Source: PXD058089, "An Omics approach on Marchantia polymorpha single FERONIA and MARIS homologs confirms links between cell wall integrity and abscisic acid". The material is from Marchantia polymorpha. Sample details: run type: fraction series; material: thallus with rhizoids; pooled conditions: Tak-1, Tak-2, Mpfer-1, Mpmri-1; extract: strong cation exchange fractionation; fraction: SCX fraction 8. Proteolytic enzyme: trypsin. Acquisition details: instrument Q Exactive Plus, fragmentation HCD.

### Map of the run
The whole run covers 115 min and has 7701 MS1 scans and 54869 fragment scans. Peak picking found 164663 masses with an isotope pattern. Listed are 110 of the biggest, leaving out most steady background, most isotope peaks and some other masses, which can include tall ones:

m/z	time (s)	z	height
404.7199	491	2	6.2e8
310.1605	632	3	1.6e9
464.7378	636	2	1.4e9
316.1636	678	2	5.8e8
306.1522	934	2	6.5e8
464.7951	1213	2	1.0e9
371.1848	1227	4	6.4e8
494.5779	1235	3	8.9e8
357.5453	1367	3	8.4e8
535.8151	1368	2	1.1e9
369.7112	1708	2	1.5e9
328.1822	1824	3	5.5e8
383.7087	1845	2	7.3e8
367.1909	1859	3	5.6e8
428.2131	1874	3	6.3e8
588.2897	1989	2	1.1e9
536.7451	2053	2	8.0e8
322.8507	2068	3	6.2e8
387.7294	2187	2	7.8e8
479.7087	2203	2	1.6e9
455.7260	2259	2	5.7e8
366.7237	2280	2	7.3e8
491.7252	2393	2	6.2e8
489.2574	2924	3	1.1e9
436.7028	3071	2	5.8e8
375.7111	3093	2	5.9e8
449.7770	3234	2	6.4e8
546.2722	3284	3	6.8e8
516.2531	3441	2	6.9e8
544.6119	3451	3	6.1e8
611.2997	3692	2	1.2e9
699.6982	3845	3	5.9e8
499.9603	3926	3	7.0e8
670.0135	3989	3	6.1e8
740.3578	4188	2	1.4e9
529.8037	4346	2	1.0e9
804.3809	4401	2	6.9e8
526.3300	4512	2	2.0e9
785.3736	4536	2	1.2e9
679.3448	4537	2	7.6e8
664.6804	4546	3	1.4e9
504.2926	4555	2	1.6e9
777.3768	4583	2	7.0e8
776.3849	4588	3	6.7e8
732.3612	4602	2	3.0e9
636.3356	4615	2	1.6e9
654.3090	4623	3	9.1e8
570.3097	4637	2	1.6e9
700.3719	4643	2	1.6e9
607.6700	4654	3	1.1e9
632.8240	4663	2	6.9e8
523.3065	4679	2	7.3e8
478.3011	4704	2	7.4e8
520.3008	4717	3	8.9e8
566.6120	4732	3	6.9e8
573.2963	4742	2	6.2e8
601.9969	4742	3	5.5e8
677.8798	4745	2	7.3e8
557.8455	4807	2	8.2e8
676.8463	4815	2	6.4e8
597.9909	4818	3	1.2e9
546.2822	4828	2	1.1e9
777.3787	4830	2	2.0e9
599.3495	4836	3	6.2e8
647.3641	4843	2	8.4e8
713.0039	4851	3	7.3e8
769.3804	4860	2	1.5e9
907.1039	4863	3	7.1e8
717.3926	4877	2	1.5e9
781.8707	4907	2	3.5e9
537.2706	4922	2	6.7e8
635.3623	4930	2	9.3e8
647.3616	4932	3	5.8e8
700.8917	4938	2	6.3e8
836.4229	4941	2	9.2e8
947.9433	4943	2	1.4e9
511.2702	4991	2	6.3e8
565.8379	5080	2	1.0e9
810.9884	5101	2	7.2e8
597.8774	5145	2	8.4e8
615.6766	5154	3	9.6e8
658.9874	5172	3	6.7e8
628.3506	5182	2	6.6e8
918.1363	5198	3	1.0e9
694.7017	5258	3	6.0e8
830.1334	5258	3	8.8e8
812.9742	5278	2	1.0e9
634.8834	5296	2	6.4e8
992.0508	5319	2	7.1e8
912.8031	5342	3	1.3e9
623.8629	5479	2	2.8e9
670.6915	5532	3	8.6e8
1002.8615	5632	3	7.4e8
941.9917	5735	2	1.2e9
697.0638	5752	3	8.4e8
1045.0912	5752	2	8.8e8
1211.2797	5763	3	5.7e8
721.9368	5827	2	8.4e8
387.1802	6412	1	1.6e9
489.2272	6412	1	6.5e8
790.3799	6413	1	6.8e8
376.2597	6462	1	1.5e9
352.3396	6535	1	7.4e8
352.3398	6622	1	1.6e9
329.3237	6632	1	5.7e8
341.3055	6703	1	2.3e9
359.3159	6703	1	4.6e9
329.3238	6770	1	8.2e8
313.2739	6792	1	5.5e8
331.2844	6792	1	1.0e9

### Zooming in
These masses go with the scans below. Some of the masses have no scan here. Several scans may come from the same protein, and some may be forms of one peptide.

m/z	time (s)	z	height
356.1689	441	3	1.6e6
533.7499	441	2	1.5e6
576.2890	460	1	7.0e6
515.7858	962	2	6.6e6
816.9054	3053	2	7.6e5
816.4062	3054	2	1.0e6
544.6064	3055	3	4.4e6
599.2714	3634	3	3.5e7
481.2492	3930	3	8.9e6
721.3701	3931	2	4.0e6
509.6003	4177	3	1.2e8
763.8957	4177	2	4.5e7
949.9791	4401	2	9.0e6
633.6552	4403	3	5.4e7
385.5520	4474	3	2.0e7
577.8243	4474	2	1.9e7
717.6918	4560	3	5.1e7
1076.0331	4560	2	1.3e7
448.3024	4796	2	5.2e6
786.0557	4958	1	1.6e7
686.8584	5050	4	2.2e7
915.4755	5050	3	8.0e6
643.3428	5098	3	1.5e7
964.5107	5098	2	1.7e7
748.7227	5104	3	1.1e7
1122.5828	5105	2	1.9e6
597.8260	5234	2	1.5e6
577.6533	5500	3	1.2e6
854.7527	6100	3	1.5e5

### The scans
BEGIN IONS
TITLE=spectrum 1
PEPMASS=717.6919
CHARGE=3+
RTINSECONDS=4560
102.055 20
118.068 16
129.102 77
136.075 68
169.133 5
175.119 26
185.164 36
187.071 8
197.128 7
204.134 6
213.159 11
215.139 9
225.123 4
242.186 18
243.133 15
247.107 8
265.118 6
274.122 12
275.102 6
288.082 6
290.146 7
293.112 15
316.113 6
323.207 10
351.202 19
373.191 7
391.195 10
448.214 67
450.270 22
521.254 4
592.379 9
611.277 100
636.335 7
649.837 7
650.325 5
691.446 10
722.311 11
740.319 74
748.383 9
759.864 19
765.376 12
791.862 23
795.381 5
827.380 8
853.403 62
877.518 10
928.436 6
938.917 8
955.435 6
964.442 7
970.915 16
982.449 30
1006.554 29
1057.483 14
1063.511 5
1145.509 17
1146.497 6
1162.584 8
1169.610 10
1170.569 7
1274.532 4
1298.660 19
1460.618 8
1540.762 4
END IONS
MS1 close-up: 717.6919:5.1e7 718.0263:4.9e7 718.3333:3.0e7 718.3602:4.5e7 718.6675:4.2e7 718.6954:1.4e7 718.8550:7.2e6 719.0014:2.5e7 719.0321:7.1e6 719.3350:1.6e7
Rank 1: KLPGPVVGEEYELEYGTDR [confident, 99%]
Fragment annotation:
  175.119 y(1) +R
  290.146 y(2) +D
  391.195 y(3) +T
  448.214 y(4) +G
  611.277 y(5) +Y
  740.319 y(6) +E
  853.403 y(7) +L
  982.449 y(8) +E
  1145.509 y(9) +Y
  1274.532 y(10) +E
  1460.618 y(12) +GE
  955.435 y(17) 2+
  242.186 b(2) +KL
  592.379 b(6)
  691.446 b(7) +V
  877.518 b(9) +GE
  1006.554 b(10) +E
  1169.610 b(11) +Y
  1298.660 b(12) +E
  649.837 b(12) 2+
  1540.762 b(14) +LE
  722.311 y(6)-H2O
  964.442 y(8)-H2O
  169.133 int. PV-CO
  187.071 int. GE
  197.128 int. PV
  215.139 int. EL-CO
  225.123 int. EL-H2O
  243.133 int. EL
  265.118 int. EY-CO
  275.102 int. EY-H2O
  293.112 int. EY
  316.113 int. GEE
  351.202 int. PGPV
  450.270 int. PGPVV
  102.055 immonium E
  136.075 immonium Y

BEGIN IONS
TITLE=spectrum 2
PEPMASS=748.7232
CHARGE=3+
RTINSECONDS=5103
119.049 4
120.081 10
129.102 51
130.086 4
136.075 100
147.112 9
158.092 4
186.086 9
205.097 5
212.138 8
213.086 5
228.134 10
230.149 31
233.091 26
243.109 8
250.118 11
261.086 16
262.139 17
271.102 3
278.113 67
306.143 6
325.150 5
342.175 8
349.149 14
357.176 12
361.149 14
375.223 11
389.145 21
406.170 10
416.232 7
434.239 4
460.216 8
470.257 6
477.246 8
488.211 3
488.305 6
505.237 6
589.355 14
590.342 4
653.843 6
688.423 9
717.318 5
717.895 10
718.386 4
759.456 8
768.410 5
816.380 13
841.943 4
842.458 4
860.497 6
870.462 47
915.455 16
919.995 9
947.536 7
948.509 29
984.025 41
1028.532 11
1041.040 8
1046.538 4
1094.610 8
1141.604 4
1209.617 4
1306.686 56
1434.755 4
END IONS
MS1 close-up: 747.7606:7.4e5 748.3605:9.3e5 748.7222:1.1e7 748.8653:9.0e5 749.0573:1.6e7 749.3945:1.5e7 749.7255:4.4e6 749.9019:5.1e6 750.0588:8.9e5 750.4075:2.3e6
Rank 1: YNAGVGFTKPDFSTAVTLIDK [confident, 99%]
Fragment annotation:
  147.112 y(1) +K
  262.139 y(2) +D
  375.223 y(3) +I
  488.305 y(4) +L
  589.355 y(5) +T
  688.423 y(6) +V
  759.456 y(7) +A
  860.497 y(8) +T
  947.536 y(9) +S
  1094.610 y(10) +F
  1209.617 y(11) +D
  1306.686 y(12) +P
  653.843 y(12) 2+
  717.895 y(13) 2+ +K
  768.410 y(14) 2+ +T
  841.943 y(15) 2+ +F
  870.462 y(16) 2+ +G
  919.995 y(17) 2+ +V
  948.509 y(18) 2+ +G
  984.025 y(19) 2+ +A
  1041.040 y(20) 2+ +N
  278.113 b(2) +YN
  349.149 b(3) +A
  406.170 b(4) +G
  505.237 b(5) +V
  129.102 y(1)-H2O
  130.086 y(1)-NH3
  261.086 b(2)-NH3
  389.145 b(4)-NH3
  488.211 b(5)-NH3
  250.118 a(2)
  477.246 a(5)
  158.092 int. NA-CO
  186.086 int. NA
  205.097 int. GF
  212.138 int. TK-H2O
  213.086 int. PD
  230.149 int. TK
  243.109 int. NAG
  306.143 int. GFT
  342.175 int. NAGV
  434.239 int. GFTK
  120.081 immonium F
  136.075 immonium Y
Likely also present: INELLVVEYYSR, 2+, precursor 749.40. Ions: b(2) 228.134, b(3) 357.176, b(4) 470.257, y(5) 717.318, y(6) 816.380, y(7) 915.455, y(8) 1028.532

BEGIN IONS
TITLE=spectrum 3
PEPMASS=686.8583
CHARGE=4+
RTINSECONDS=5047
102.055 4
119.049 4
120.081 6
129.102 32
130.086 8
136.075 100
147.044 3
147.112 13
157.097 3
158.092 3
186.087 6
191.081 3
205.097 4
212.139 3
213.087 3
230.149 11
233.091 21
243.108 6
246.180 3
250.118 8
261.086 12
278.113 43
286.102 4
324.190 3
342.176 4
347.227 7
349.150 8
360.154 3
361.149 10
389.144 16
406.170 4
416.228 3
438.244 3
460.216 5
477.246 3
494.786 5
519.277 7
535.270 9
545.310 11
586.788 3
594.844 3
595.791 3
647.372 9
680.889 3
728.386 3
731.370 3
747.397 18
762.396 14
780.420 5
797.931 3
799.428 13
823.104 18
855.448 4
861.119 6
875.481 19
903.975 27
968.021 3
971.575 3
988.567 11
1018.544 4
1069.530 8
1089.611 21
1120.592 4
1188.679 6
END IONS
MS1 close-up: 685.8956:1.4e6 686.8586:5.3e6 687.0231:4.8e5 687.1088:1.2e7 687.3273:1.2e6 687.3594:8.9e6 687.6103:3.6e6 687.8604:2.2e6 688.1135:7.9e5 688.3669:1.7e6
Relative to scan 2, this peptide measures about 500.26 Da heavier. Shared peaks include scan 2's b(2), b(3), b(4) and y(1). Moved by the same mass: scan 2's y(2) to 762.396 (y(7) here), y(3) to 875.481 (y(8) here), y(4) to 988.567 (y(9) here), y(5) to 1089.611 (y(10) here), y(6) to 1188.679 (y(11) here).
Rank 1: YNAGVGFTKPDFSTAVTLIDKGDTVK [confident, 99%]
Fragment annotation:
  147.112 y(1) +K
  246.180 y(2) +V
  347.227 y(3) +T
  519.277 y(5) +GD
  647.372 y(6) +K
  324.190 y(6) 2+
  762.396 y(7) +D
  875.481 y(8) +I
  438.244 y(8) 2+
  988.567 y(9) +L
  494.786 y(9) 2+
  1089.611 y(10) +T
  545.310 y(10) 2+
  1188.679 y(11) +V
  594.844 y(11) 2+
  680.889 y(13) 2+ +TA
  797.931 y(15) 2+ +FS
  855.448 y(16) 2+ +D
  903.975 y(17) 2+ +P
  968.021 y(18) 2+ +K
  1018.544 y(19) 2+ +T
  728.386 y(20) 3+ +F
  1120.592 y(21) 2+ +G
  747.397 y(21) 3+
  780.420 y(22) 3+ +V
  799.428 y(23) 3+ +G
  823.104 y(24) 3+ +A
  861.119 y(25) 3+ +N
  278.113 b(2) +YN
  349.150 b(3) +A
  406.170 b(4) +G
  129.102 y(1)-H2O
  130.086 y(1)-NH3
  261.086 b(2)-NH3
  389.144 b(4)-NH3
  250.118 a(2)
  157.097 int. GV
  158.092 int. NA-CO
  186.087 int. NA
  205.097 int. GF
  212.139 int. TK-H2O
  213.087 int. PD
  230.149 int. TK
  243.108 int. NAG
  342.176 int. NAGV
  360.154 int. PDF
  120.081 immonium F
  136.075 immonium Y

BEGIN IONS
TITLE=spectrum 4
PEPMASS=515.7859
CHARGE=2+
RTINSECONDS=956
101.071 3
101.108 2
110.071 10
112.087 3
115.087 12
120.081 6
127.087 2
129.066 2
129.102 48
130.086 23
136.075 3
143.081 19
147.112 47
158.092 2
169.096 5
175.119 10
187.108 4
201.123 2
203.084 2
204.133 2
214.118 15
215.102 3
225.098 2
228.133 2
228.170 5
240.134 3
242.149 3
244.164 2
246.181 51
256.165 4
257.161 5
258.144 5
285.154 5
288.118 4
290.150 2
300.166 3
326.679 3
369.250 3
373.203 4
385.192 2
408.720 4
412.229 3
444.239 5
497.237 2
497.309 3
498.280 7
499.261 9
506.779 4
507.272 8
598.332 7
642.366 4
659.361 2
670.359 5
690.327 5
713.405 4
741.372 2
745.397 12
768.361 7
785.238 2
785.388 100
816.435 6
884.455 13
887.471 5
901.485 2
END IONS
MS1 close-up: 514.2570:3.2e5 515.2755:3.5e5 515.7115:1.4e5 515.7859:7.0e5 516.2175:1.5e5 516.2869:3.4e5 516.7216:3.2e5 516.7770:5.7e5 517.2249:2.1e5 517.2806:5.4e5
Rank 1: RNNITADVK [confident, 99%]
Fragment annotation:
  147.112 y(1) +K
  246.181 y(2) +V
  385.192 b(3) +RNN
  498.280 b(4) +I
  300.166 b(5) 2+ +T
  670.359 b(6) +A
  785.388 b(7) +D
  884.455 b(8) +V
  129.102 y(1)-H2O
  130.086 y(1)-NH3
  228.170 y(2)-H2O
  258.144 y(5)-H2O 2+
  326.679 b(6)-H2O 2+
  768.361 b(7)-NH3
  642.366 a(6)
  506.779 p-H2O 2+
  507.272 p-NH3 2+
  187.108 int. DV-CO
  215.102 int. DV
  228.133 int. NI
  288.118 int. TAD
  101.108 immonium K
  112.087 immonium R-NH3

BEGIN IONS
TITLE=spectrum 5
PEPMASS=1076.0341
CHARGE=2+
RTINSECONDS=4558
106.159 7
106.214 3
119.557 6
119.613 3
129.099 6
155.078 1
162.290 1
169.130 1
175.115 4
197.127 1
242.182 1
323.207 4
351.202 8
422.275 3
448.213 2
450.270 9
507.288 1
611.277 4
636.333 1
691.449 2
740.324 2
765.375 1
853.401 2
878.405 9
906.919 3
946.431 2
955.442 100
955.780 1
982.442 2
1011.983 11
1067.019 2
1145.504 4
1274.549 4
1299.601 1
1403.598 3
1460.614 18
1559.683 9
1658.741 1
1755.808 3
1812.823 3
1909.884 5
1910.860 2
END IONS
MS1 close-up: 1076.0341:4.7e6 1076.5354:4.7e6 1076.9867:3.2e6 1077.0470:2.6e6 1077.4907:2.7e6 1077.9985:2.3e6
The same neutral mass as scan 1, in a different charge state and at about the same time. Shared peaks include that scan's y(5), y(6), y(7), y(8), y(9), y(10), y(12) and y(17) 2+.
Rank 1: KLPGPVVGEEYELEYGTDR [confident, 99%]
Fragment annotation:
  448.213 y(4)
  611.277 y(5) +Y
  740.324 y(6) +E
  853.401 y(7) +L
  982.442 y(8) +E
  1145.504 y(9) +Y
  1274.549 y(10) +E
  1403.598 y(11) +E
  1460.614 y(12) +G
  1559.683 y(13) +V
  1658.741 y(14) +V
  1755.808 y(15) +P
  878.405 y(15) 2+
  1812.823 y(16) +G
  906.919 y(16) 2+
  1909.884 y(17) +P
  955.442 y(17) 2+
  1011.983 y(18) 2+ +L
  691.449 b(7)
  946.431 y(17)-H2O 2+
  1067.019 p-H2O 2+
  197.127 int. PV
  351.202 int. PGPV
  450.270 int. PGPVV
  507.288 int. PGPVVG

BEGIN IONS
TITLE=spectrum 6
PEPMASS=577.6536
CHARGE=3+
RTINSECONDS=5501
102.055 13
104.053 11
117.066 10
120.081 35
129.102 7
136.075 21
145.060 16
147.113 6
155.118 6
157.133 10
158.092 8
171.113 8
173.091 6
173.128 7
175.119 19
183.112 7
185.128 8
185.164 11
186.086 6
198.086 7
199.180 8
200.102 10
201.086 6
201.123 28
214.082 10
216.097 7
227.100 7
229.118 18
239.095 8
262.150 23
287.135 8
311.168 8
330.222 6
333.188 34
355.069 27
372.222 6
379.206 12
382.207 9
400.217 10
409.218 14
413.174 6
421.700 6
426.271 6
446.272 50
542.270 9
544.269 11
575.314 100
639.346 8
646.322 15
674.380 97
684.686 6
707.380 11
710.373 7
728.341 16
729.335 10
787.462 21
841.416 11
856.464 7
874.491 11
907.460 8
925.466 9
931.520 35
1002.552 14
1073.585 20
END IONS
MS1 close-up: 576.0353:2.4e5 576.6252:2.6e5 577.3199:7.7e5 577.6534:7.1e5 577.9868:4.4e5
Rank 1: GSSGAALLAAGSLVELASR as its M+1 isotope [confident, 99%]
Fragment annotation:
  175.119 y(1) +R
  262.150 y(2) +S
  333.188 y(3) +A
  446.272 y(4) +L
  575.314 y(5) +E
  674.380 y(6) +V
  787.462 y(7) +L
  874.491 y(8) +S
  931.520 y(9) +G
  1002.552 y(10) +A
  1073.585 y(11) +A
  145.060 b(2) +GS
  544.269 b(7)
  158.092 y(1)-NH3
  214.082 b(3)-H2O
  413.174 b(6)-H2O
  639.346 b(8)-H2O
  710.373 b(9)-H2O
  925.466 b(12)-H2O
  117.066 a(2)
  157.133 int. AL-CO
  173.128 int. SL-CO
  183.112 int. SL-H2O
  185.128 int. AL
  198.086 int. SGA-H2O
  200.102 int. GAA
  201.123 int. SL
  216.097 int. SGA
  229.118 int. VE
  287.135 int. SGAA
  102.055 immonium E

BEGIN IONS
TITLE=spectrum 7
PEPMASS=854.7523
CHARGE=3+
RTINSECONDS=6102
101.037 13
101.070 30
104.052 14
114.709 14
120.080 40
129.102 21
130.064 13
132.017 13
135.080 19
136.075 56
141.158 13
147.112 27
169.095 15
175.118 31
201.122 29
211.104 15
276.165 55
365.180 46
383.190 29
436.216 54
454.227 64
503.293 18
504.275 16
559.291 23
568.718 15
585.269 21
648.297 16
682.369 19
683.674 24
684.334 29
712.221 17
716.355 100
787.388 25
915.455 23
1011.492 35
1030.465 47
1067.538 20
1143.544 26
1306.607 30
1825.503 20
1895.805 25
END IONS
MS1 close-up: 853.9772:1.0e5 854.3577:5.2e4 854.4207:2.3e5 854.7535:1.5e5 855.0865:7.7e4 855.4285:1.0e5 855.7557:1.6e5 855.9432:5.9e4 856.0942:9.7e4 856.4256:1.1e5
Rank 1: no reliable match

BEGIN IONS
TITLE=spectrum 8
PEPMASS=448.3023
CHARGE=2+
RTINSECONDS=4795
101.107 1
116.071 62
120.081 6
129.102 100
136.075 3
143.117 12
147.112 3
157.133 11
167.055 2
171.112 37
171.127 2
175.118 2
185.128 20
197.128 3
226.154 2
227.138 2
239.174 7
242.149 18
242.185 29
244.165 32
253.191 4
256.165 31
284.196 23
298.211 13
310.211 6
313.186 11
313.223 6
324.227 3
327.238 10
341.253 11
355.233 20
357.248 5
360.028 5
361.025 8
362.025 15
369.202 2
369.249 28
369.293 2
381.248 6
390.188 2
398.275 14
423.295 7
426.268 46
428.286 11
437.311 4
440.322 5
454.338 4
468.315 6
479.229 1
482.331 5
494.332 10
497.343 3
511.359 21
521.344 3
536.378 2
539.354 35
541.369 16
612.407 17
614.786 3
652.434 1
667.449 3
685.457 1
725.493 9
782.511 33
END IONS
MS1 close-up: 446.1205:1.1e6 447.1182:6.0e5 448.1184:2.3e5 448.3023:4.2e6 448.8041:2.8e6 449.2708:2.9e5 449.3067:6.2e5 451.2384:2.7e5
Rank 1: IGLALALKP [confident, 99%]
Fragment annotation:
  116.071 y(1) +P
  244.165 y(2) +K
  357.248 y(3) +L
  428.286 y(4) +A
  541.369 y(5) +L
  612.407 y(6) +A
  725.493 y(7) +L
  782.511 y(8) +G
  171.112 b(2) +IG
  284.196 b(3) +L
  355.233 b(4) +A
  468.315 b(5) +L
  539.354 b(6) +A
  652.434 b(7) +L
  226.154 y(2)-H2O
  227.138 y(2)-NH3
  521.344 b(6)-H2O
  143.117 a(2)
  327.238 a(4)
  440.322 a(5)
  511.359 a(6)
  242.149 int. GLA
  256.165 int. ALA
  298.211 int. LAL
  313.223 int. ALK
  369.249 int. LALA
  101.107 immonium K

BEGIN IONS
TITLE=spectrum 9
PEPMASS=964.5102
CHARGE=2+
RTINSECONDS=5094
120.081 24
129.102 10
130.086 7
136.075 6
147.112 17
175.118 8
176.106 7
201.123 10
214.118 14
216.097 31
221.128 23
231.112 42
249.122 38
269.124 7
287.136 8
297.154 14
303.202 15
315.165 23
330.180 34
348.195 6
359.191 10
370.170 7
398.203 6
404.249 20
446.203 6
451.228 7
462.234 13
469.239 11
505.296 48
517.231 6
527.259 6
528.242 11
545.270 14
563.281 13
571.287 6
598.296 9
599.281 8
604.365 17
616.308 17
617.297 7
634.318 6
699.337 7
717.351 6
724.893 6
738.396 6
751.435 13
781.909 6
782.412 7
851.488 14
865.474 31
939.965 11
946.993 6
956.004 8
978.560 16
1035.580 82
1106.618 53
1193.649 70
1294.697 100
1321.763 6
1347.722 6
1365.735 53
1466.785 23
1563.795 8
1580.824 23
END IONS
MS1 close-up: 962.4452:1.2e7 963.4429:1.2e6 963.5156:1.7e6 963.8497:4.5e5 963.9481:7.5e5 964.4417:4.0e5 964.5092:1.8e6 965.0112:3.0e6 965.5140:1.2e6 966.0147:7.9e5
Rank 1: FTVNTATSAGLNFVTTGVK [confident, 99%]
Fragment annotation:
  147.112 y(1) +K
  303.202 y(3) +GV
  404.249 y(4) +T
  505.296 y(5) +T
  604.365 y(6) +V
  751.435 y(7) +F
  865.474 y(8) +N
  978.560 y(9) +L
  1035.580 y(10) +G
  1106.618 y(11) +A
  1193.649 y(12) +S
  1294.697 y(13) +T
  1365.735 y(14) +A
  1466.785 y(15) +T
  1580.824 y(16) +N
  249.122 b(2) +FT
  348.195 b(3) +V
  462.234 b(4) +N
  563.281 b(5) +T
  634.318 b(6) +A
  129.102 y(1)-H2O
  130.086 y(1)-NH3
  1347.722 y(14)-H2O
  724.893 y(15)-H2O 2+
  1563.795 y(16)-NH3
  781.909 y(16)-H2O 2+
  231.112 b(2)-H2O
  330.180 b(3)-H2O
  545.270 b(5)-H2O
  616.308 b(6)-H2O
  617.297 b(6)-NH3
  717.351 b(7)-H2O
  221.128 a(2)
  201.123 int. TV
  214.118 int. VN
  216.097 int. NT
  269.124 int. NTA-H2O
  287.136 int. NTA
  297.154 int. TVN-H2O
  315.165 int. TVN
  359.191 int. VTTG
  120.081 immonium F
  782.412 y(16)-H2O 2+ iso1

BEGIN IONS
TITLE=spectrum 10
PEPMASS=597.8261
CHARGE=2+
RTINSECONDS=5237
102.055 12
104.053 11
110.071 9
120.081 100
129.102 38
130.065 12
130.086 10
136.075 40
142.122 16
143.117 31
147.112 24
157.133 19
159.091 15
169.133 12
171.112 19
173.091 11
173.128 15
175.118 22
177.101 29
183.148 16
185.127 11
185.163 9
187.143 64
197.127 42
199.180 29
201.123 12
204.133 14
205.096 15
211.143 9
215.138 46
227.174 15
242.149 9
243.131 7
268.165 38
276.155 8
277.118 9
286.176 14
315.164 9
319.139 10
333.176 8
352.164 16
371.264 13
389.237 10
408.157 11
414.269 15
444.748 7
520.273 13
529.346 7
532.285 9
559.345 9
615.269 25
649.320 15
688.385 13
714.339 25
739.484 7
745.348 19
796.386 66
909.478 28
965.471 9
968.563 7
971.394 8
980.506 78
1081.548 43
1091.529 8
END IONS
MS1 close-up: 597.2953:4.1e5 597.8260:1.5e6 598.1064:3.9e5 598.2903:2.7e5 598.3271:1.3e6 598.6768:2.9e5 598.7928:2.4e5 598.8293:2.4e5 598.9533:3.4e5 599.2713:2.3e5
Rank 1: ITAIFEMLEK [confident, 99%]
Fragment annotation:
  147.112 y(1) +K
  276.155 y(2) +E
  389.237 y(3) +L
  520.273 y(4) +M
  649.320 y(5) +E
  796.386 y(6) +F
  909.478 y(7) +I
  980.506 y(8) +A
  1081.548 y(9) +T
  215.138 b(2) +IT
  286.176 b(3) +A
  129.102 y(1)-H2O
  130.086 y(1)-NH3
  197.127 b(2)-H2O
  268.165 b(3)-H2O
  187.143 a(2)
  157.133 int. AI-CO
  173.091 int. TA
  185.127 int. AI
  243.131 int. LE
  277.118 int. FE
  408.157 int. FEM
  102.055 immonium E
  104.053 immonium M
  120.081 immonium F

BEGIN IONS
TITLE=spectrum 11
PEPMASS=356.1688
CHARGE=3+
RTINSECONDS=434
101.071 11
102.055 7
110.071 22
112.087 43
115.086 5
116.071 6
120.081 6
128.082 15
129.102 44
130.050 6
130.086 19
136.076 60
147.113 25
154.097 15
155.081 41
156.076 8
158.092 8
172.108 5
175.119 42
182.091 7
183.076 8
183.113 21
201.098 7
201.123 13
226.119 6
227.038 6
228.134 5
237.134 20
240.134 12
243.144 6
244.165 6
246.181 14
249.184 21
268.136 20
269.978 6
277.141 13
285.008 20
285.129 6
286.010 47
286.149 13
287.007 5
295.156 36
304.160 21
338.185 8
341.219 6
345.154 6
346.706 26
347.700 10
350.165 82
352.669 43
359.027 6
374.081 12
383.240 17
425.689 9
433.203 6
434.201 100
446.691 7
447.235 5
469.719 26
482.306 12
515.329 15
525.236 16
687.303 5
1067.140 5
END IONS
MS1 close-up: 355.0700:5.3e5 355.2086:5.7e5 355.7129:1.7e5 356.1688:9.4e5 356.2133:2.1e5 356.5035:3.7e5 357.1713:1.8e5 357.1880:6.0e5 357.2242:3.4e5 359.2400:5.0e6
Rank 1: QAYDREER [confident, 99%]
Fragment annotation:
  175.119 y(1) +R
  304.160 y(2) +E
  433.203 y(3) +E
  295.156 y(4) 2+ +R
  352.669 y(5) 2+ +D
  434.201 y(6) 2+ +Y
  469.719 y(7) 2+ +A
  446.691 b(7) 2+
  158.092 y(1)-NH3
  286.149 y(2)-H2O
  687.303 y(5)-NH3
  425.689 y(6)-NH3 2+
  182.091 b(2)-H2O
  183.076 b(2)-NH3
  345.154 b(3)-H2O
  101.071 a(1)
  172.108 a(2)
  350.165 p-H2O 3+
  102.055 immonium E
  112.087 immonium R-NH3
  136.076 immonium Y

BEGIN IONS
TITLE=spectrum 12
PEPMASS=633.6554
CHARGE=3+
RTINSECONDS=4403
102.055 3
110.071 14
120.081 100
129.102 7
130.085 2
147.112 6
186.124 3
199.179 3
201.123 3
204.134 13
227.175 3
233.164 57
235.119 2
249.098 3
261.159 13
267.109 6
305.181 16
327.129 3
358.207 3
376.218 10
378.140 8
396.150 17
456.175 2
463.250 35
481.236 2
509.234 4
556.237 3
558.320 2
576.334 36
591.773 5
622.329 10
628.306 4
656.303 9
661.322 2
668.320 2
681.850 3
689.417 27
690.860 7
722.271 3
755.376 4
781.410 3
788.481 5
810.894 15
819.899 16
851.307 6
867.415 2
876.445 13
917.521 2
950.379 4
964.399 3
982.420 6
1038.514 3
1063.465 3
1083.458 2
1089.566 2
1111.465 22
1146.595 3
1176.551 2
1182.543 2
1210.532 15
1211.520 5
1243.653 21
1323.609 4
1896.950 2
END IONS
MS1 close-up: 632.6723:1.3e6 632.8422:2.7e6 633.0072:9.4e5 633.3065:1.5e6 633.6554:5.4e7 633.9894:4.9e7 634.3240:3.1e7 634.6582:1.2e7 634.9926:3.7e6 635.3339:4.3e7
Rank 1: FLEEHPGGDEVLLSATGK [confident, 99%]
Fragment annotation:
  147.112 y(1) +K
  204.134 y(2) +G
  305.181 y(3) +T
  376.218 y(4) +A
  463.250 y(5) +S
  576.334 y(6) +L
  689.417 y(7) +L
  788.481 y(8) +V
  917.521 y(9) +E
  1089.566 y(11) +GD
  1146.595 y(12) +G
  1243.653 y(13) +P
  622.329 y(13) 2+
  690.860 y(14) 2+ +H
  755.376 y(15) 2+ +E
  819.899 y(16) 2+ +E
  876.445 y(17) 2+ +L
  261.159 b(2) +FL
  656.303 b(5) +EEH
  982.420 b(9)
  1111.465 b(10) +E
  556.237 b(10) 2+
  1210.532 b(11) +V
  1323.609 b(12) +L
  129.102 y(1)-H2O
  130.085 y(1)-NH3
  186.124 y(2)-H2O
  358.207 y(4)-H2O
  558.320 y(6)-H2O
  681.850 y(14)-H2O 2+
  810.894 y(16)-H2O 2+
  233.164 a(2)
  628.306 a(5)
  1182.543 a(11)
  199.179 int. LL-CO
  201.123 int. LS
  227.175 int. LL
  235.119 int. HP
  249.098 int. EH-H2O
  267.109 int. EH
  327.129 int. PGGD
  378.140 int. EEH-H2O
  396.150 int. EEH
  509.234 int. LEEH
  102.055 immonium E
  110.071 immonium H
  120.081 immonium F

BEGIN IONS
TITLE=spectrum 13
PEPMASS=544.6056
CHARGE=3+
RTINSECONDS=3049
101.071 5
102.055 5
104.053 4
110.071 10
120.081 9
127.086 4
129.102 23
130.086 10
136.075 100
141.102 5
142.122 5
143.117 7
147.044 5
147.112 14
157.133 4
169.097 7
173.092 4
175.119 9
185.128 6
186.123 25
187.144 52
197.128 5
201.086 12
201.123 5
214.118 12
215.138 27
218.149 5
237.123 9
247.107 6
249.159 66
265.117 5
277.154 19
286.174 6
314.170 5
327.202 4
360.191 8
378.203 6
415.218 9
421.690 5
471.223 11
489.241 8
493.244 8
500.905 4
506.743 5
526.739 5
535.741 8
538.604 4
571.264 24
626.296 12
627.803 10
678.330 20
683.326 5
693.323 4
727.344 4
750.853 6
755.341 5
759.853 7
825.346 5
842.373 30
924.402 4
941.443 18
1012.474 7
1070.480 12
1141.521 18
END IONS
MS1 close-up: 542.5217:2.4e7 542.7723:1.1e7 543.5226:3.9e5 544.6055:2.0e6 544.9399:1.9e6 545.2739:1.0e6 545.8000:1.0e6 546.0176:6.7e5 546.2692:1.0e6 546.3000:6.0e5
Rank 1: LYTLAEVSEHNNNK [confident, 99%]
Fragment annotation:
  147.112 y(1) +K
  489.241 y(4) +NNN
  626.296 y(5) +H
  755.341 y(6) +E
  842.373 y(7) +S
  421.690 y(7) 2+
  941.443 y(8) +V
  471.223 y(8) 2+
  1070.480 y(9) +E
  535.741 y(9) 2+
  1141.521 y(10) +A
  571.264 y(10) 2+
  627.803 y(11) 2+ +L
  678.330 y(12) 2+ +T
  759.853 y(13) 2+ +Y
  277.154 b(2) +LY
  378.203 b(3) +T
  129.102 y(1)-H2O
  130.086 y(1)-NH3
  825.346 y(7)-NH3
  526.739 y(9)-H2O 2+
  750.853 y(13)-H2O 2+
  360.191 b(3)-H2O
  249.159 a(2)
  538.604 p-H2O 3+
  157.133 int. LA-CO
  173.092 int. AE-CO
  185.128 int. LA
  187.144 int. TL-CO
  197.128 int. TL-H2O
  201.086 int. AE
  215.138 int. TL
  237.123 int. YT-CO
  247.107 int. YT-H2O
  265.117 int. YT
  286.174 int. TLA
  314.170 int. LAE
  415.218 int. TLAE
  102.055 immonium E
  110.071 immonium H
  136.075 immonium Y

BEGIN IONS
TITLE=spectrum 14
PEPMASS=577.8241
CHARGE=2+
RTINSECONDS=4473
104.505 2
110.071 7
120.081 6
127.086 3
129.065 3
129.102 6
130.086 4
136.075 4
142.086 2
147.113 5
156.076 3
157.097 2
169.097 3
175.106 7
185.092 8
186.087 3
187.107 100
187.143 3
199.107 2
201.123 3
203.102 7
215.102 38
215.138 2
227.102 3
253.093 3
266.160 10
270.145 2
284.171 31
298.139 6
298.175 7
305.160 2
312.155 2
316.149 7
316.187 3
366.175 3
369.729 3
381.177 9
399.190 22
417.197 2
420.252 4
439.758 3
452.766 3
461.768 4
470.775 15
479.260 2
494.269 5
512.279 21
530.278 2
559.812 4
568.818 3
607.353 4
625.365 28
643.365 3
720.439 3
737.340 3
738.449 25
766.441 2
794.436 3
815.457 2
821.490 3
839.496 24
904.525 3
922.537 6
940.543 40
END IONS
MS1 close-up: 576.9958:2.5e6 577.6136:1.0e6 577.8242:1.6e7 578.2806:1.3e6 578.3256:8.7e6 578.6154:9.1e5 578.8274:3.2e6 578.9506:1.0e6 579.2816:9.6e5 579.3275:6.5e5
Rank 1: DVTTLLLDHK [confident, 99%]
Fragment annotation:
  147.113 y(1) +K
  284.171 y(2) +H
  512.279 y(4) +LD
  625.365 y(5) +L
  738.449 y(6) +L
  369.729 y(6) 2+
  839.496 y(7) +T
  420.252 y(7) 2+
  940.543 y(8) +T
  470.775 y(8) 2+
  215.102 b(2) +DV
  316.149 b(3) +T
  417.197 b(4) +T
  530.278 b(5) +L
  643.365 b(6) +L
  129.102 y(1)-H2O
  130.086 y(1)-NH3
  266.160 y(2)-H2O
  494.269 y(4)-H2O
  607.353 y(5)-H2O
  720.439 y(6)-H2O
  821.490 y(7)-H2O
  922.537 y(8)-H2O
  461.768 y(8)-H2O 2+
  298.139 b(3)-H2O
  399.190 b(4)-H2O
  187.107 a(2)
  568.818 p-H2O 2+
  175.106 int. TT-CO
  185.092 int. TT-H2O
  187.143 int. TL-CO
  201.123 int. VT
  203.102 int. TT
  215.138 int. TL
  253.093 int. DH
  298.175 int. TTL-H2O
  316.187 int. TTL
  366.175 int. LDH
  479.260 int. LLDH
  110.071 immonium H

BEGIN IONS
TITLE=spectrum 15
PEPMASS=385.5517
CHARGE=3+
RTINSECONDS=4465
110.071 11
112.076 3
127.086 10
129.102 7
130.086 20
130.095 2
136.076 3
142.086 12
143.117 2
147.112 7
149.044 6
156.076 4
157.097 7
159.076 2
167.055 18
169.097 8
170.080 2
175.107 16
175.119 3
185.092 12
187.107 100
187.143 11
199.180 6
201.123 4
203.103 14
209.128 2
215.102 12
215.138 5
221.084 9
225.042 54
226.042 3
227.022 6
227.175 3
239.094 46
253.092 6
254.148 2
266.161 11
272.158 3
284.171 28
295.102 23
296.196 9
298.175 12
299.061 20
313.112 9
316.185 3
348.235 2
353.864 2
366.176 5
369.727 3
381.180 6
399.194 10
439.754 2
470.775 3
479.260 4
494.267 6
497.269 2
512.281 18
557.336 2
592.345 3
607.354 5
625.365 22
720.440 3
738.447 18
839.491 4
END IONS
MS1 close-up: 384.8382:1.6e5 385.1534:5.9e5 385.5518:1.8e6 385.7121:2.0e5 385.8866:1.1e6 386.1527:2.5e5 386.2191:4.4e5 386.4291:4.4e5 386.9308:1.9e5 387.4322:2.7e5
Same neutral mass as scan 14, in a different charge state and at about the same time. The peaks in common include that scan's y(1), y(2), y(4), y(5), y(6), y(6) 2+, y(7) and y(8) 2+.
Rank 1: DVTTLLLDHK [confident, 99%]
Fragment annotation:
  147.112 y(1) +K
  284.171 y(2) +H
  399.194 y(3) +D
  512.281 y(4) +L
  625.365 y(5) +L
  738.447 y(6) +L
  369.727 y(6) 2+
  839.491 y(7) +T
  470.775 y(8) 2+ +T
  215.102 b(2) +DV
  129.102 y(1)-H2O
  130.086 y(1)-NH3
  266.161 y(2)-H2O
  494.267 y(4)-H2O
  607.354 y(5)-H2O
  720.440 y(6)-H2O
  187.107 a(2)
  298.175 int. TTL-H2O
  316.185 int. TTL
  366.176 int. LDH
  479.260 int. LLDH
  110.071 immonium H

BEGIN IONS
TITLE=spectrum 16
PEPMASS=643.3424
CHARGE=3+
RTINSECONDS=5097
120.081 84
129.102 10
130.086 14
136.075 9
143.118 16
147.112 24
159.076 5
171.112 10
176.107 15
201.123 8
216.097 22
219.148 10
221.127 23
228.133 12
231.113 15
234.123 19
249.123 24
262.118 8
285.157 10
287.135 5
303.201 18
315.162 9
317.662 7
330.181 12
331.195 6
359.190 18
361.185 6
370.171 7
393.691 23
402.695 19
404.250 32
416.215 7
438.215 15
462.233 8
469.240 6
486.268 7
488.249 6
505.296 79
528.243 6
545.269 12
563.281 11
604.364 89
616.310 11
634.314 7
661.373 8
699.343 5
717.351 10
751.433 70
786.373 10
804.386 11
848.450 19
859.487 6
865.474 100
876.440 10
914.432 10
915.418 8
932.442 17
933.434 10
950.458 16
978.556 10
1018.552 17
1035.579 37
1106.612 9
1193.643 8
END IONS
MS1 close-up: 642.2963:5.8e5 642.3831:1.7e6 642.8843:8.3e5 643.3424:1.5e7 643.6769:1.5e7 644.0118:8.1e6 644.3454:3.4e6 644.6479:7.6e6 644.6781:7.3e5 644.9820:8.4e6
The same neutral mass as scan 9, at another charge and at about the same time. Recurring here: scan 9's y(5), y(6), y(7), y(8), y(9), y(10), y(11) and y(12).
Rank 1: FTVNTATSAGLNFVTTGVK [confident, 99%]
Fragment annotation:
  147.112 y(1) +K
  303.201 y(3) +GV
  404.250 y(4) +T
  505.296 y(5) +T
  604.364 y(6) +V
  751.433 y(7) +F
  865.474 y(8) +N
  978.556 y(9) +L
  1035.579 y(10) +G
  1106.612 y(11) +A
  1193.643 y(12) +S
  249.123 b(2) +FT
  462.233 b(4) +VN
  563.281 b(5) +T
  634.314 b(6) +A
  950.458 b(10)
  129.102 y(1)-H2O
  130.086 y(1)-NH3
  848.450 y(8)-NH3
  1018.552 y(10)-NH3
  231.113 b(2)-H2O
  330.181 b(3)-H2O
  545.269 b(5)-H2O
  616.310 b(6)-H2O
  717.351 b(7)-H2O
  804.386 b(8)-H2O
  932.442 b(10)-H2O
  933.434 b(10)-NH3
  221.127 a(2)
  143.118 int. GL-CO
  159.076 int. SA
  171.112 int. GL
  201.123 int. TV
  216.097 int. NT
  228.133 int. LN
  234.123 int. NF-CO
  262.118 int. NF
  285.157 int. GLN
  287.135 int. NTA
  359.190 int. VTTG
  361.185 int. NFV
  416.215 int. TVNT
  120.081 immonium F

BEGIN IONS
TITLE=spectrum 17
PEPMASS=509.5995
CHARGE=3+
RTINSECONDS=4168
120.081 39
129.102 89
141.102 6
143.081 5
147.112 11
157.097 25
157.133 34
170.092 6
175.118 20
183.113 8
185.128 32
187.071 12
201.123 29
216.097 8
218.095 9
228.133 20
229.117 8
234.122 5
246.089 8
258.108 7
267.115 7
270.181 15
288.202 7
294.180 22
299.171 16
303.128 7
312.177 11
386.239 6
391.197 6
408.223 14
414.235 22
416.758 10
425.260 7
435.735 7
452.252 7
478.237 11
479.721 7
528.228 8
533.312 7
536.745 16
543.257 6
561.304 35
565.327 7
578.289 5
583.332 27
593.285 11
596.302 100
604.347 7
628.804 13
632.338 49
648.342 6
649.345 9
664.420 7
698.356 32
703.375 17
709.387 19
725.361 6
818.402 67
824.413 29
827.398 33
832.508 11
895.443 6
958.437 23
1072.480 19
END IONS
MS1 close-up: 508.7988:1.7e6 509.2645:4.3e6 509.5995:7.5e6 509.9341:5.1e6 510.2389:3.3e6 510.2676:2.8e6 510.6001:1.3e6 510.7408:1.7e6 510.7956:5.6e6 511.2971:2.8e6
Rank 1: KGEVFAADISTNFK [confident, 99%]
Fragment annotation:
  147.112 y(1) +K
  294.180 y(2) +F
  408.223 y(3) +N
  596.302 y(5) +ST
  709.387 y(6) +I
  824.413 y(7) +D
  895.443 y(8) +A
  414.235 b(4)
  561.304 b(5) +F
  632.338 b(6) +A
  703.375 b(7) +A
  818.402 b(8) +D
  129.102 y(1)-H2O
  391.197 y(3)-NH3
  578.289 y(5)-H2O
  386.239 a(4)
  604.347 a(6)
  258.108 int. AAD
  303.128 int. STN
  120.081 immonium F

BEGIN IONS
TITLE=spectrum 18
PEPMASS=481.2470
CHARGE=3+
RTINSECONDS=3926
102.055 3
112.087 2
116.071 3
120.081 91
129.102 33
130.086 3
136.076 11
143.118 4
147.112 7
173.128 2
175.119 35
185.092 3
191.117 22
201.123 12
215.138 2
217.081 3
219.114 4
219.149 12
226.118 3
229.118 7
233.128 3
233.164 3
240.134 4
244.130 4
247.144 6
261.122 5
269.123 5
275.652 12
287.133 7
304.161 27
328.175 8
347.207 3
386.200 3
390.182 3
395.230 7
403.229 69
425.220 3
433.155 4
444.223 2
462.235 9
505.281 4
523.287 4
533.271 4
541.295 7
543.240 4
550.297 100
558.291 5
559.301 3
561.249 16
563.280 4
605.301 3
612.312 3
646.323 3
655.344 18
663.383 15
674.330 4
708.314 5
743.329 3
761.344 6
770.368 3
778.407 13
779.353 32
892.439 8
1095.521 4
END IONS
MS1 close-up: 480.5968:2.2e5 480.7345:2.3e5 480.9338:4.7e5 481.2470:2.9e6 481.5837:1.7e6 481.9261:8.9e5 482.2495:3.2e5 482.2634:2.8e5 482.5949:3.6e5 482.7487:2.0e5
Rank 1: AFKDTTDIFVER [confident, 99%]
Fragment annotation:
  175.119 y(1) +R
  304.161 y(2) +E
  403.229 y(3) +V
  550.297 y(4) +F
  275.652 y(4) 2+
  663.383 y(5) +I
  778.407 y(6) +D
  1095.521 y(9) +DTT
  612.312 y(10) 2+ +K
  219.114 b(2) +AF
  347.207 b(3) +K
  462.235 b(4) +D
  563.280 b(5) +T
  779.353 b(7) +TD
  390.182 b(7) 2+
  892.439 b(8) +I
  287.133 y(2)-NH3
  386.200 y(3)-NH3
  533.271 y(4)-NH3
  444.223 b(4)-H2O
  646.323 b(6)-H2O
  761.344 b(7)-H2O
  191.117 a(2)
  201.123 int. DI-CO
  217.081 int. DT
  219.149 int. FV-CO
  229.118 int. DI
  244.130 int. KD
  247.144 int. FV
  433.155 int. DTTD
  102.055 immonium E
  112.087 immonium R-NH3
  120.081 immonium F
Likely also present: EKLSTIDPYFTK, 3+, precursor 481.26. Ions: y(1) 147.112, y(3) 395.230, y(4) 558.291, y(5) 655.344, y(6) 770.368

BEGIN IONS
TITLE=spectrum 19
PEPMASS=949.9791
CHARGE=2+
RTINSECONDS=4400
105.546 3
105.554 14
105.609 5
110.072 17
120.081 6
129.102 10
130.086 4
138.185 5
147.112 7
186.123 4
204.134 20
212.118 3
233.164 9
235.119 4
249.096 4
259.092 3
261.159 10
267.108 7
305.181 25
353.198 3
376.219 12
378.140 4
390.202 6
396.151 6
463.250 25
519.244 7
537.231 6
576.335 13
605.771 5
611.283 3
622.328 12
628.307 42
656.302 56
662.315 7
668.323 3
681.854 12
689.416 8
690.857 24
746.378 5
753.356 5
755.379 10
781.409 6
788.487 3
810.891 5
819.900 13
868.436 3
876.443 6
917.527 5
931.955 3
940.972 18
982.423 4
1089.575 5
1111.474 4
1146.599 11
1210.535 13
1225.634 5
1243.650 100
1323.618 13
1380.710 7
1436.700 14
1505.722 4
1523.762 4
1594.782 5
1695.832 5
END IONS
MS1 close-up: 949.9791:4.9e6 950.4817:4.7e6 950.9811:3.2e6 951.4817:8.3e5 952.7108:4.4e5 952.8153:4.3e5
The same neutral mass as scan 12, in a different charge state and at about the same time. Recurring here: that scan's y(11), y(12), y(13), y(13) 2+, y(14) 2+, y(15) 2+, y(16) 2+ and y(17) 2+.
Rank 1: FLEEHPGGDEVLLSATGK [confident, 99%]
Fragment annotation:
  147.112 y(1) +K
  204.134 y(2) +G
  305.181 y(3) +T
  376.219 y(4) +A
  463.250 y(5) +S
  576.335 y(6) +L
  689.416 y(7) +L
  788.487 y(8) +V
  917.527 y(9) +E
  1089.575 y(11) +GD
  1146.599 y(12) +G
  1243.650 y(13) +P
  622.328 y(13) 2+
  1380.710 y(14) +H
  690.857 y(14) 2+
  755.379 y(15) 2+ +E
  819.900 y(16) 2+ +E
  876.443 y(17) 2+ +L
  261.159 b(2) +FL
  390.202 b(3) +E
  519.244 b(4) +E
  656.302 b(5) +H
  753.356 b(6) +P
  982.423 b(9) +GGD
  1111.474 b(10) +E
  1210.535 b(11) +V
  605.771 b(11) 2+
  1323.618 b(12) +L
  662.315 b(12) 2+
  1436.700 b(13) +L
  1594.782 b(15) +SA
  1695.832 b(16) +T
  129.102 y(1)-H2O
  130.086 y(1)-NH3
  186.123 y(2)-H2O
  1225.634 y(13)-H2O
  681.854 y(14)-H2O 2+
  746.378 y(15)-H2O 2+
  810.891 y(16)-H2O 2+
  1505.722 b(14)-H2O
  233.164 a(2)
  628.307 a(5)
  940.972 p-H2O 2+
  235.119 int. HP
  249.096 int. EH-H2O
  259.092 int. EE
  267.108 int. EH
  378.140 int. EEH-H2O
  396.151 int. EEH
  110.072 immonium H
  120.081 immonium F

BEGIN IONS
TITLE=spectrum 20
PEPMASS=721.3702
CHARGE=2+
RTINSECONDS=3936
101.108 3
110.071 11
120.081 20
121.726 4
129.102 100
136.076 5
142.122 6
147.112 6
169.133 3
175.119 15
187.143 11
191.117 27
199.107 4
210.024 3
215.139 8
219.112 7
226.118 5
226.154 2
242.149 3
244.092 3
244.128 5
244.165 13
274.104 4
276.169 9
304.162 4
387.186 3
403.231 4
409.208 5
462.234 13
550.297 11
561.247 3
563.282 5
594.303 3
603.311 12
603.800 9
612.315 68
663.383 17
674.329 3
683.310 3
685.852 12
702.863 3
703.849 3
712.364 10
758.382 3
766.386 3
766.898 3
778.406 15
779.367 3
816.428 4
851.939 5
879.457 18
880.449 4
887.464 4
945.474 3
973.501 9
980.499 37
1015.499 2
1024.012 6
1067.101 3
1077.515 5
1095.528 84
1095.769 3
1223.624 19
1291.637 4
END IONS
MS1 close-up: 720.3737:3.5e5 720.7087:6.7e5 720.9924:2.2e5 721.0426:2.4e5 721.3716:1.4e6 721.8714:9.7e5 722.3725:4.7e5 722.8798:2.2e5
The same neutral mass as scan 18, at another charge and at about the same time. Recurring here: scan 18's y(1), y(2), y(3), y(4), y(5), y(6), y(9) and y(10) 2+.
Rank 1: AFKDTTDIFVER [confident, 99%]
Fragment annotation:
  175.119 y(1) +R
  304.162 y(2) +E
  403.231 y(3) +V
  550.297 y(4) +F
  663.383 y(5) +I
  778.406 y(6) +D
  879.457 y(7) +T
  980.499 y(8) +T
  1095.528 y(9) +D
  1223.624 y(10) +K
  612.315 y(10) 2+
  685.852 y(11) 2+ +F
  219.112 b(2) +AF
  462.234 b(4) +KD
  563.282 b(5) +T
  1077.515 y(9)-H2O
  603.311 y(10)-H2O 2+
  603.800 y(10)-NH3 2+
  191.117 a(2)
  712.364 p-H2O 2+
  244.128 int. KD
  276.169 int. FK
  101.108 immonium K
  120.081 immonium F

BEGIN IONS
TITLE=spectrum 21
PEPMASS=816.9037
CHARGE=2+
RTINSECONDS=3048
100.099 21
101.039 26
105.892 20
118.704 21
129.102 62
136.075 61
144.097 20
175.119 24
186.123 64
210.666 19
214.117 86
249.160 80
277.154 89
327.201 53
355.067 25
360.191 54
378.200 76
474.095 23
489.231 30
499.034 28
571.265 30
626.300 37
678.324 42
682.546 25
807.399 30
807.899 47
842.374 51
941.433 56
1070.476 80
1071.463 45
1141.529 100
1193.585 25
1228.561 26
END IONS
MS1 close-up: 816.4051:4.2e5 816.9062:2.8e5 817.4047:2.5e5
Rank 1: LYTLAEVSEHNNNK as its M+1 isotope [confident, 99%]
Fragment annotation:
  626.300 y(5)
  842.374 y(7) +SE
  941.433 y(8) +V
  1070.476 y(9) +E
  1141.529 y(10) +A
  571.265 y(10) 2+
  678.324 y(12) 2+ +TL
  277.154 b(2) +LY
  378.200 b(3) +T
  129.102 y(1)-H2O
  360.191 b(3)-H2O
  249.160 a(2)
  807.399 p-H2O 2+
  807.899 p-NH3 2+
  136.075 immonium Y

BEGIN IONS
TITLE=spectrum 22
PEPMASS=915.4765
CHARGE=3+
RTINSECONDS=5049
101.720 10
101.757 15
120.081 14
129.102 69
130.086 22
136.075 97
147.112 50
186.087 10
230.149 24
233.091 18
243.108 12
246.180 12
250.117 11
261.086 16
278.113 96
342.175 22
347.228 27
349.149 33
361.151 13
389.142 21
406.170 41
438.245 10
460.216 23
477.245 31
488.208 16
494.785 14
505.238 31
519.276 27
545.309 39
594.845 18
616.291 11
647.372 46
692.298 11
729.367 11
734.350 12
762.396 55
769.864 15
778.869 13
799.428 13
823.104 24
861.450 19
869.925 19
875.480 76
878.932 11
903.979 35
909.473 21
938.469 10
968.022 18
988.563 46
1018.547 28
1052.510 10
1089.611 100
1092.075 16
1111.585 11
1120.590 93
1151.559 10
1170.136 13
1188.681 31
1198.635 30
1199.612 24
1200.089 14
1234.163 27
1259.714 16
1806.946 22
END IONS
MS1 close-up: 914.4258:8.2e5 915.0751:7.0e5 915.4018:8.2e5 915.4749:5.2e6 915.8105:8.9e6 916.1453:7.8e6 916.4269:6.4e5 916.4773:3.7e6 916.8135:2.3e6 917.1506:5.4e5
The same neutral mass as scan 3, at another charge and at about the same time. Shared peaks include scan 3's y(11), y(11) 2+, y(17) 2+, y(18) 2+, y(19) 2+, y(21) 2+, y(23) 3+ and y(24) 3+.
Rank 1: YNAGVGFTKPDFSTAVTLIDKGDTVK [confident, 99%]
Fragment annotation:
  147.112 y(1) +K
  246.180 y(2) +V
  347.228 y(3) +T
  519.276 y(5) +GD
  647.372 y(6) +K
  762.396 y(7) +D
  875.480 y(8) +I
  438.245 y(8) 2+
  988.563 y(9) +L
  494.785 y(9) 2+
  1089.611 y(10) +T
  545.309 y(10) 2+
  1188.681 y(11) +V
  594.845 y(11) 2+
  1259.714 y(12) +A
  1806.946 y(17)
  903.979 y(17) 2+
  968.022 y(18) 2+ +K
  1018.547 y(19) 2+ +T
  1092.075 y(20) 2+ +F
  1120.590 y(21) 2+ +G
  1198.635 y(23) 2+ +GV
  799.428 y(23) 3+
  1234.163 y(24) 2+ +A
  823.104 y(24) 3+
  278.113 b(2) +YN
  349.149 b(3) +A
  406.170 b(4) +G
  505.238 b(5) +V
  938.469 b(9)
  778.869 b(15) 2+
  878.932 b(17) 2+ +VT
  129.102 y(1)-H2O
  130.086 y(1)-NH3
  1111.585 y(21)-H2O 2+
  261.086 b(2)-NH3
  389.142 b(4)-NH3
  488.208 b(5)-NH3
  692.298 b(7)-NH3
  734.350 b(14)-H2O 2+
  769.864 b(15)-H2O 2+
  869.925 b(17)-H2O 2+
  250.117 a(2)
  477.245 a(5)
  909.473 p-H2O 3+
  186.087 int. NA
  230.149 int. TK
  243.108 int. NAG
  342.175 int. NAGV
  120.081 immonium F
  136.075 immonium Y

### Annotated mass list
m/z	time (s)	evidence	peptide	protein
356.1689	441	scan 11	QAYDREER	histone deacetylase (A0A176W531)
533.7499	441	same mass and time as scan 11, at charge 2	QAYDREER	histone deacetylase (A0A176W531)
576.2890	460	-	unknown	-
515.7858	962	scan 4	RNNITADVK	Uncharacterized protein (A0AAF6ARR4)
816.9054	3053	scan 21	LYTLAEVSEHNNNK as its M+1 isotope	Cytochrome b5 heme-binding domain-containing protein (A0A176VQE7)
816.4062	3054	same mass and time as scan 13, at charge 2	LYTLAEVSEHNNNK	Cytochrome b5 heme-binding domain-containing protein (A0A176VQE7)
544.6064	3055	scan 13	LYTLAEVSEHNNNK	Cytochrome b5 heme-binding domain-containing protein (A0A176VQE7)
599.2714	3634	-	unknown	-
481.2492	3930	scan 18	AFKDTTDIFVER	adenine phosphoribosyltransferase (A0A176W6W9)
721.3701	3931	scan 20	AFKDTTDIFVER	adenine phosphoribosyltransferase (A0A176W6W9)
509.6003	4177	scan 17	KGEVFAADISTNFK	Uncharacterized protein (A0AAF6ARR4)
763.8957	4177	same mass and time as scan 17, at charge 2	KGEVFAADISTNFK	Uncharacterized protein (A0AAF6ARR4)
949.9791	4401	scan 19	FLEEHPGGDEVLLSATGK	Cytochrome b5 heme-binding domain-containing protein (A0A176VQE7)
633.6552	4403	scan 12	FLEEHPGGDEVLLSATGK	Cytochrome b5 heme-binding domain-containing protein (A0A176VQE7)
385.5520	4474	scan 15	DVTTLLLDHK	adenine phosphoribosyltransferase (A0A176W6W9)
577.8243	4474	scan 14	DVTTLLLDHK	adenine phosphoribosyltransferase (A0A176W6W9)
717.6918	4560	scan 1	KLPGPVVGEEYELEYGTDR	adenine phosphoribosyltransferase (A0A176W6W9)
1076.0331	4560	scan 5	KLPGPVVGEEYELEYGTDR	adenine phosphoribosyltransferase (A0A176W6W9)
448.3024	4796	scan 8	IGLALALKP	Uncharacterized protein (A0AAF6ARR4)
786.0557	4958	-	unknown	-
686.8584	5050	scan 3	YNAGVGFTKPDFSTAVTLIDKGDTVK	Uncharacterized protein (A0AAF6ARR4)
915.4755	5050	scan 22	YNAGVGFTKPDFSTAVTLIDKGDTVK	Uncharacterized protein (A0AAF6ARR4)
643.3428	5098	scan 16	FTVNTATSAGLNFVTTGVK	Uncharacterized protein (A0AAF6ARR4)
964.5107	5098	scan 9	FTVNTATSAGLNFVTTGVK	Uncharacterized protein (A0AAF6ARR4)
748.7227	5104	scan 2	YNAGVGFTKPDFSTAVTLIDK	Uncharacterized protein (A0AAF6ARR4)
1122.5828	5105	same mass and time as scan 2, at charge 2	YNAGVGFTKPDFSTAVTLIDK	Uncharacterized protein (A0AAF6ARR4)
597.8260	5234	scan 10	ITAIFEMLEK	histone deacetylase (A0A176W531)
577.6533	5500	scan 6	GSSGAALLAAGSLVELASR as its M+1 isotope	histone deacetylase (A0A176W531)
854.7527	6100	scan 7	unknown	-

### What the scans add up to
- Scans 1, 5, 14, 15, 18 and 20: 3 peptides of adenine phosphoribosyltransferase (AXG93_2446s1210, A0A176W6W9). These scans cover residues 34-55 and 94-112 of its 185 residues.
- Scans 2, 3, 4, 8, 9, 16, 17 and 22: 6 peptides of Uncharacterized protein (Mp_1g19020, A0AAF6ARR4). These scans cover residues 29-70, 158-183 and 268-276 of its 276 residues.
- Scans 6, 10 and 11: 3 peptides of histone deacetylase (AXG93_4193s1210, A0A176W531). These scans cover residues 373-382, 420-427 and 442-460 of its 875 residues.
- Scans 12, 13, 19 and 21: 2 peptides of Cytochrome b5 heme-binding domain-containing protein (AXG93_2423s1080, A0A176VQE7). These scans cover residues 6-19 and 35-52 of its 134 residues.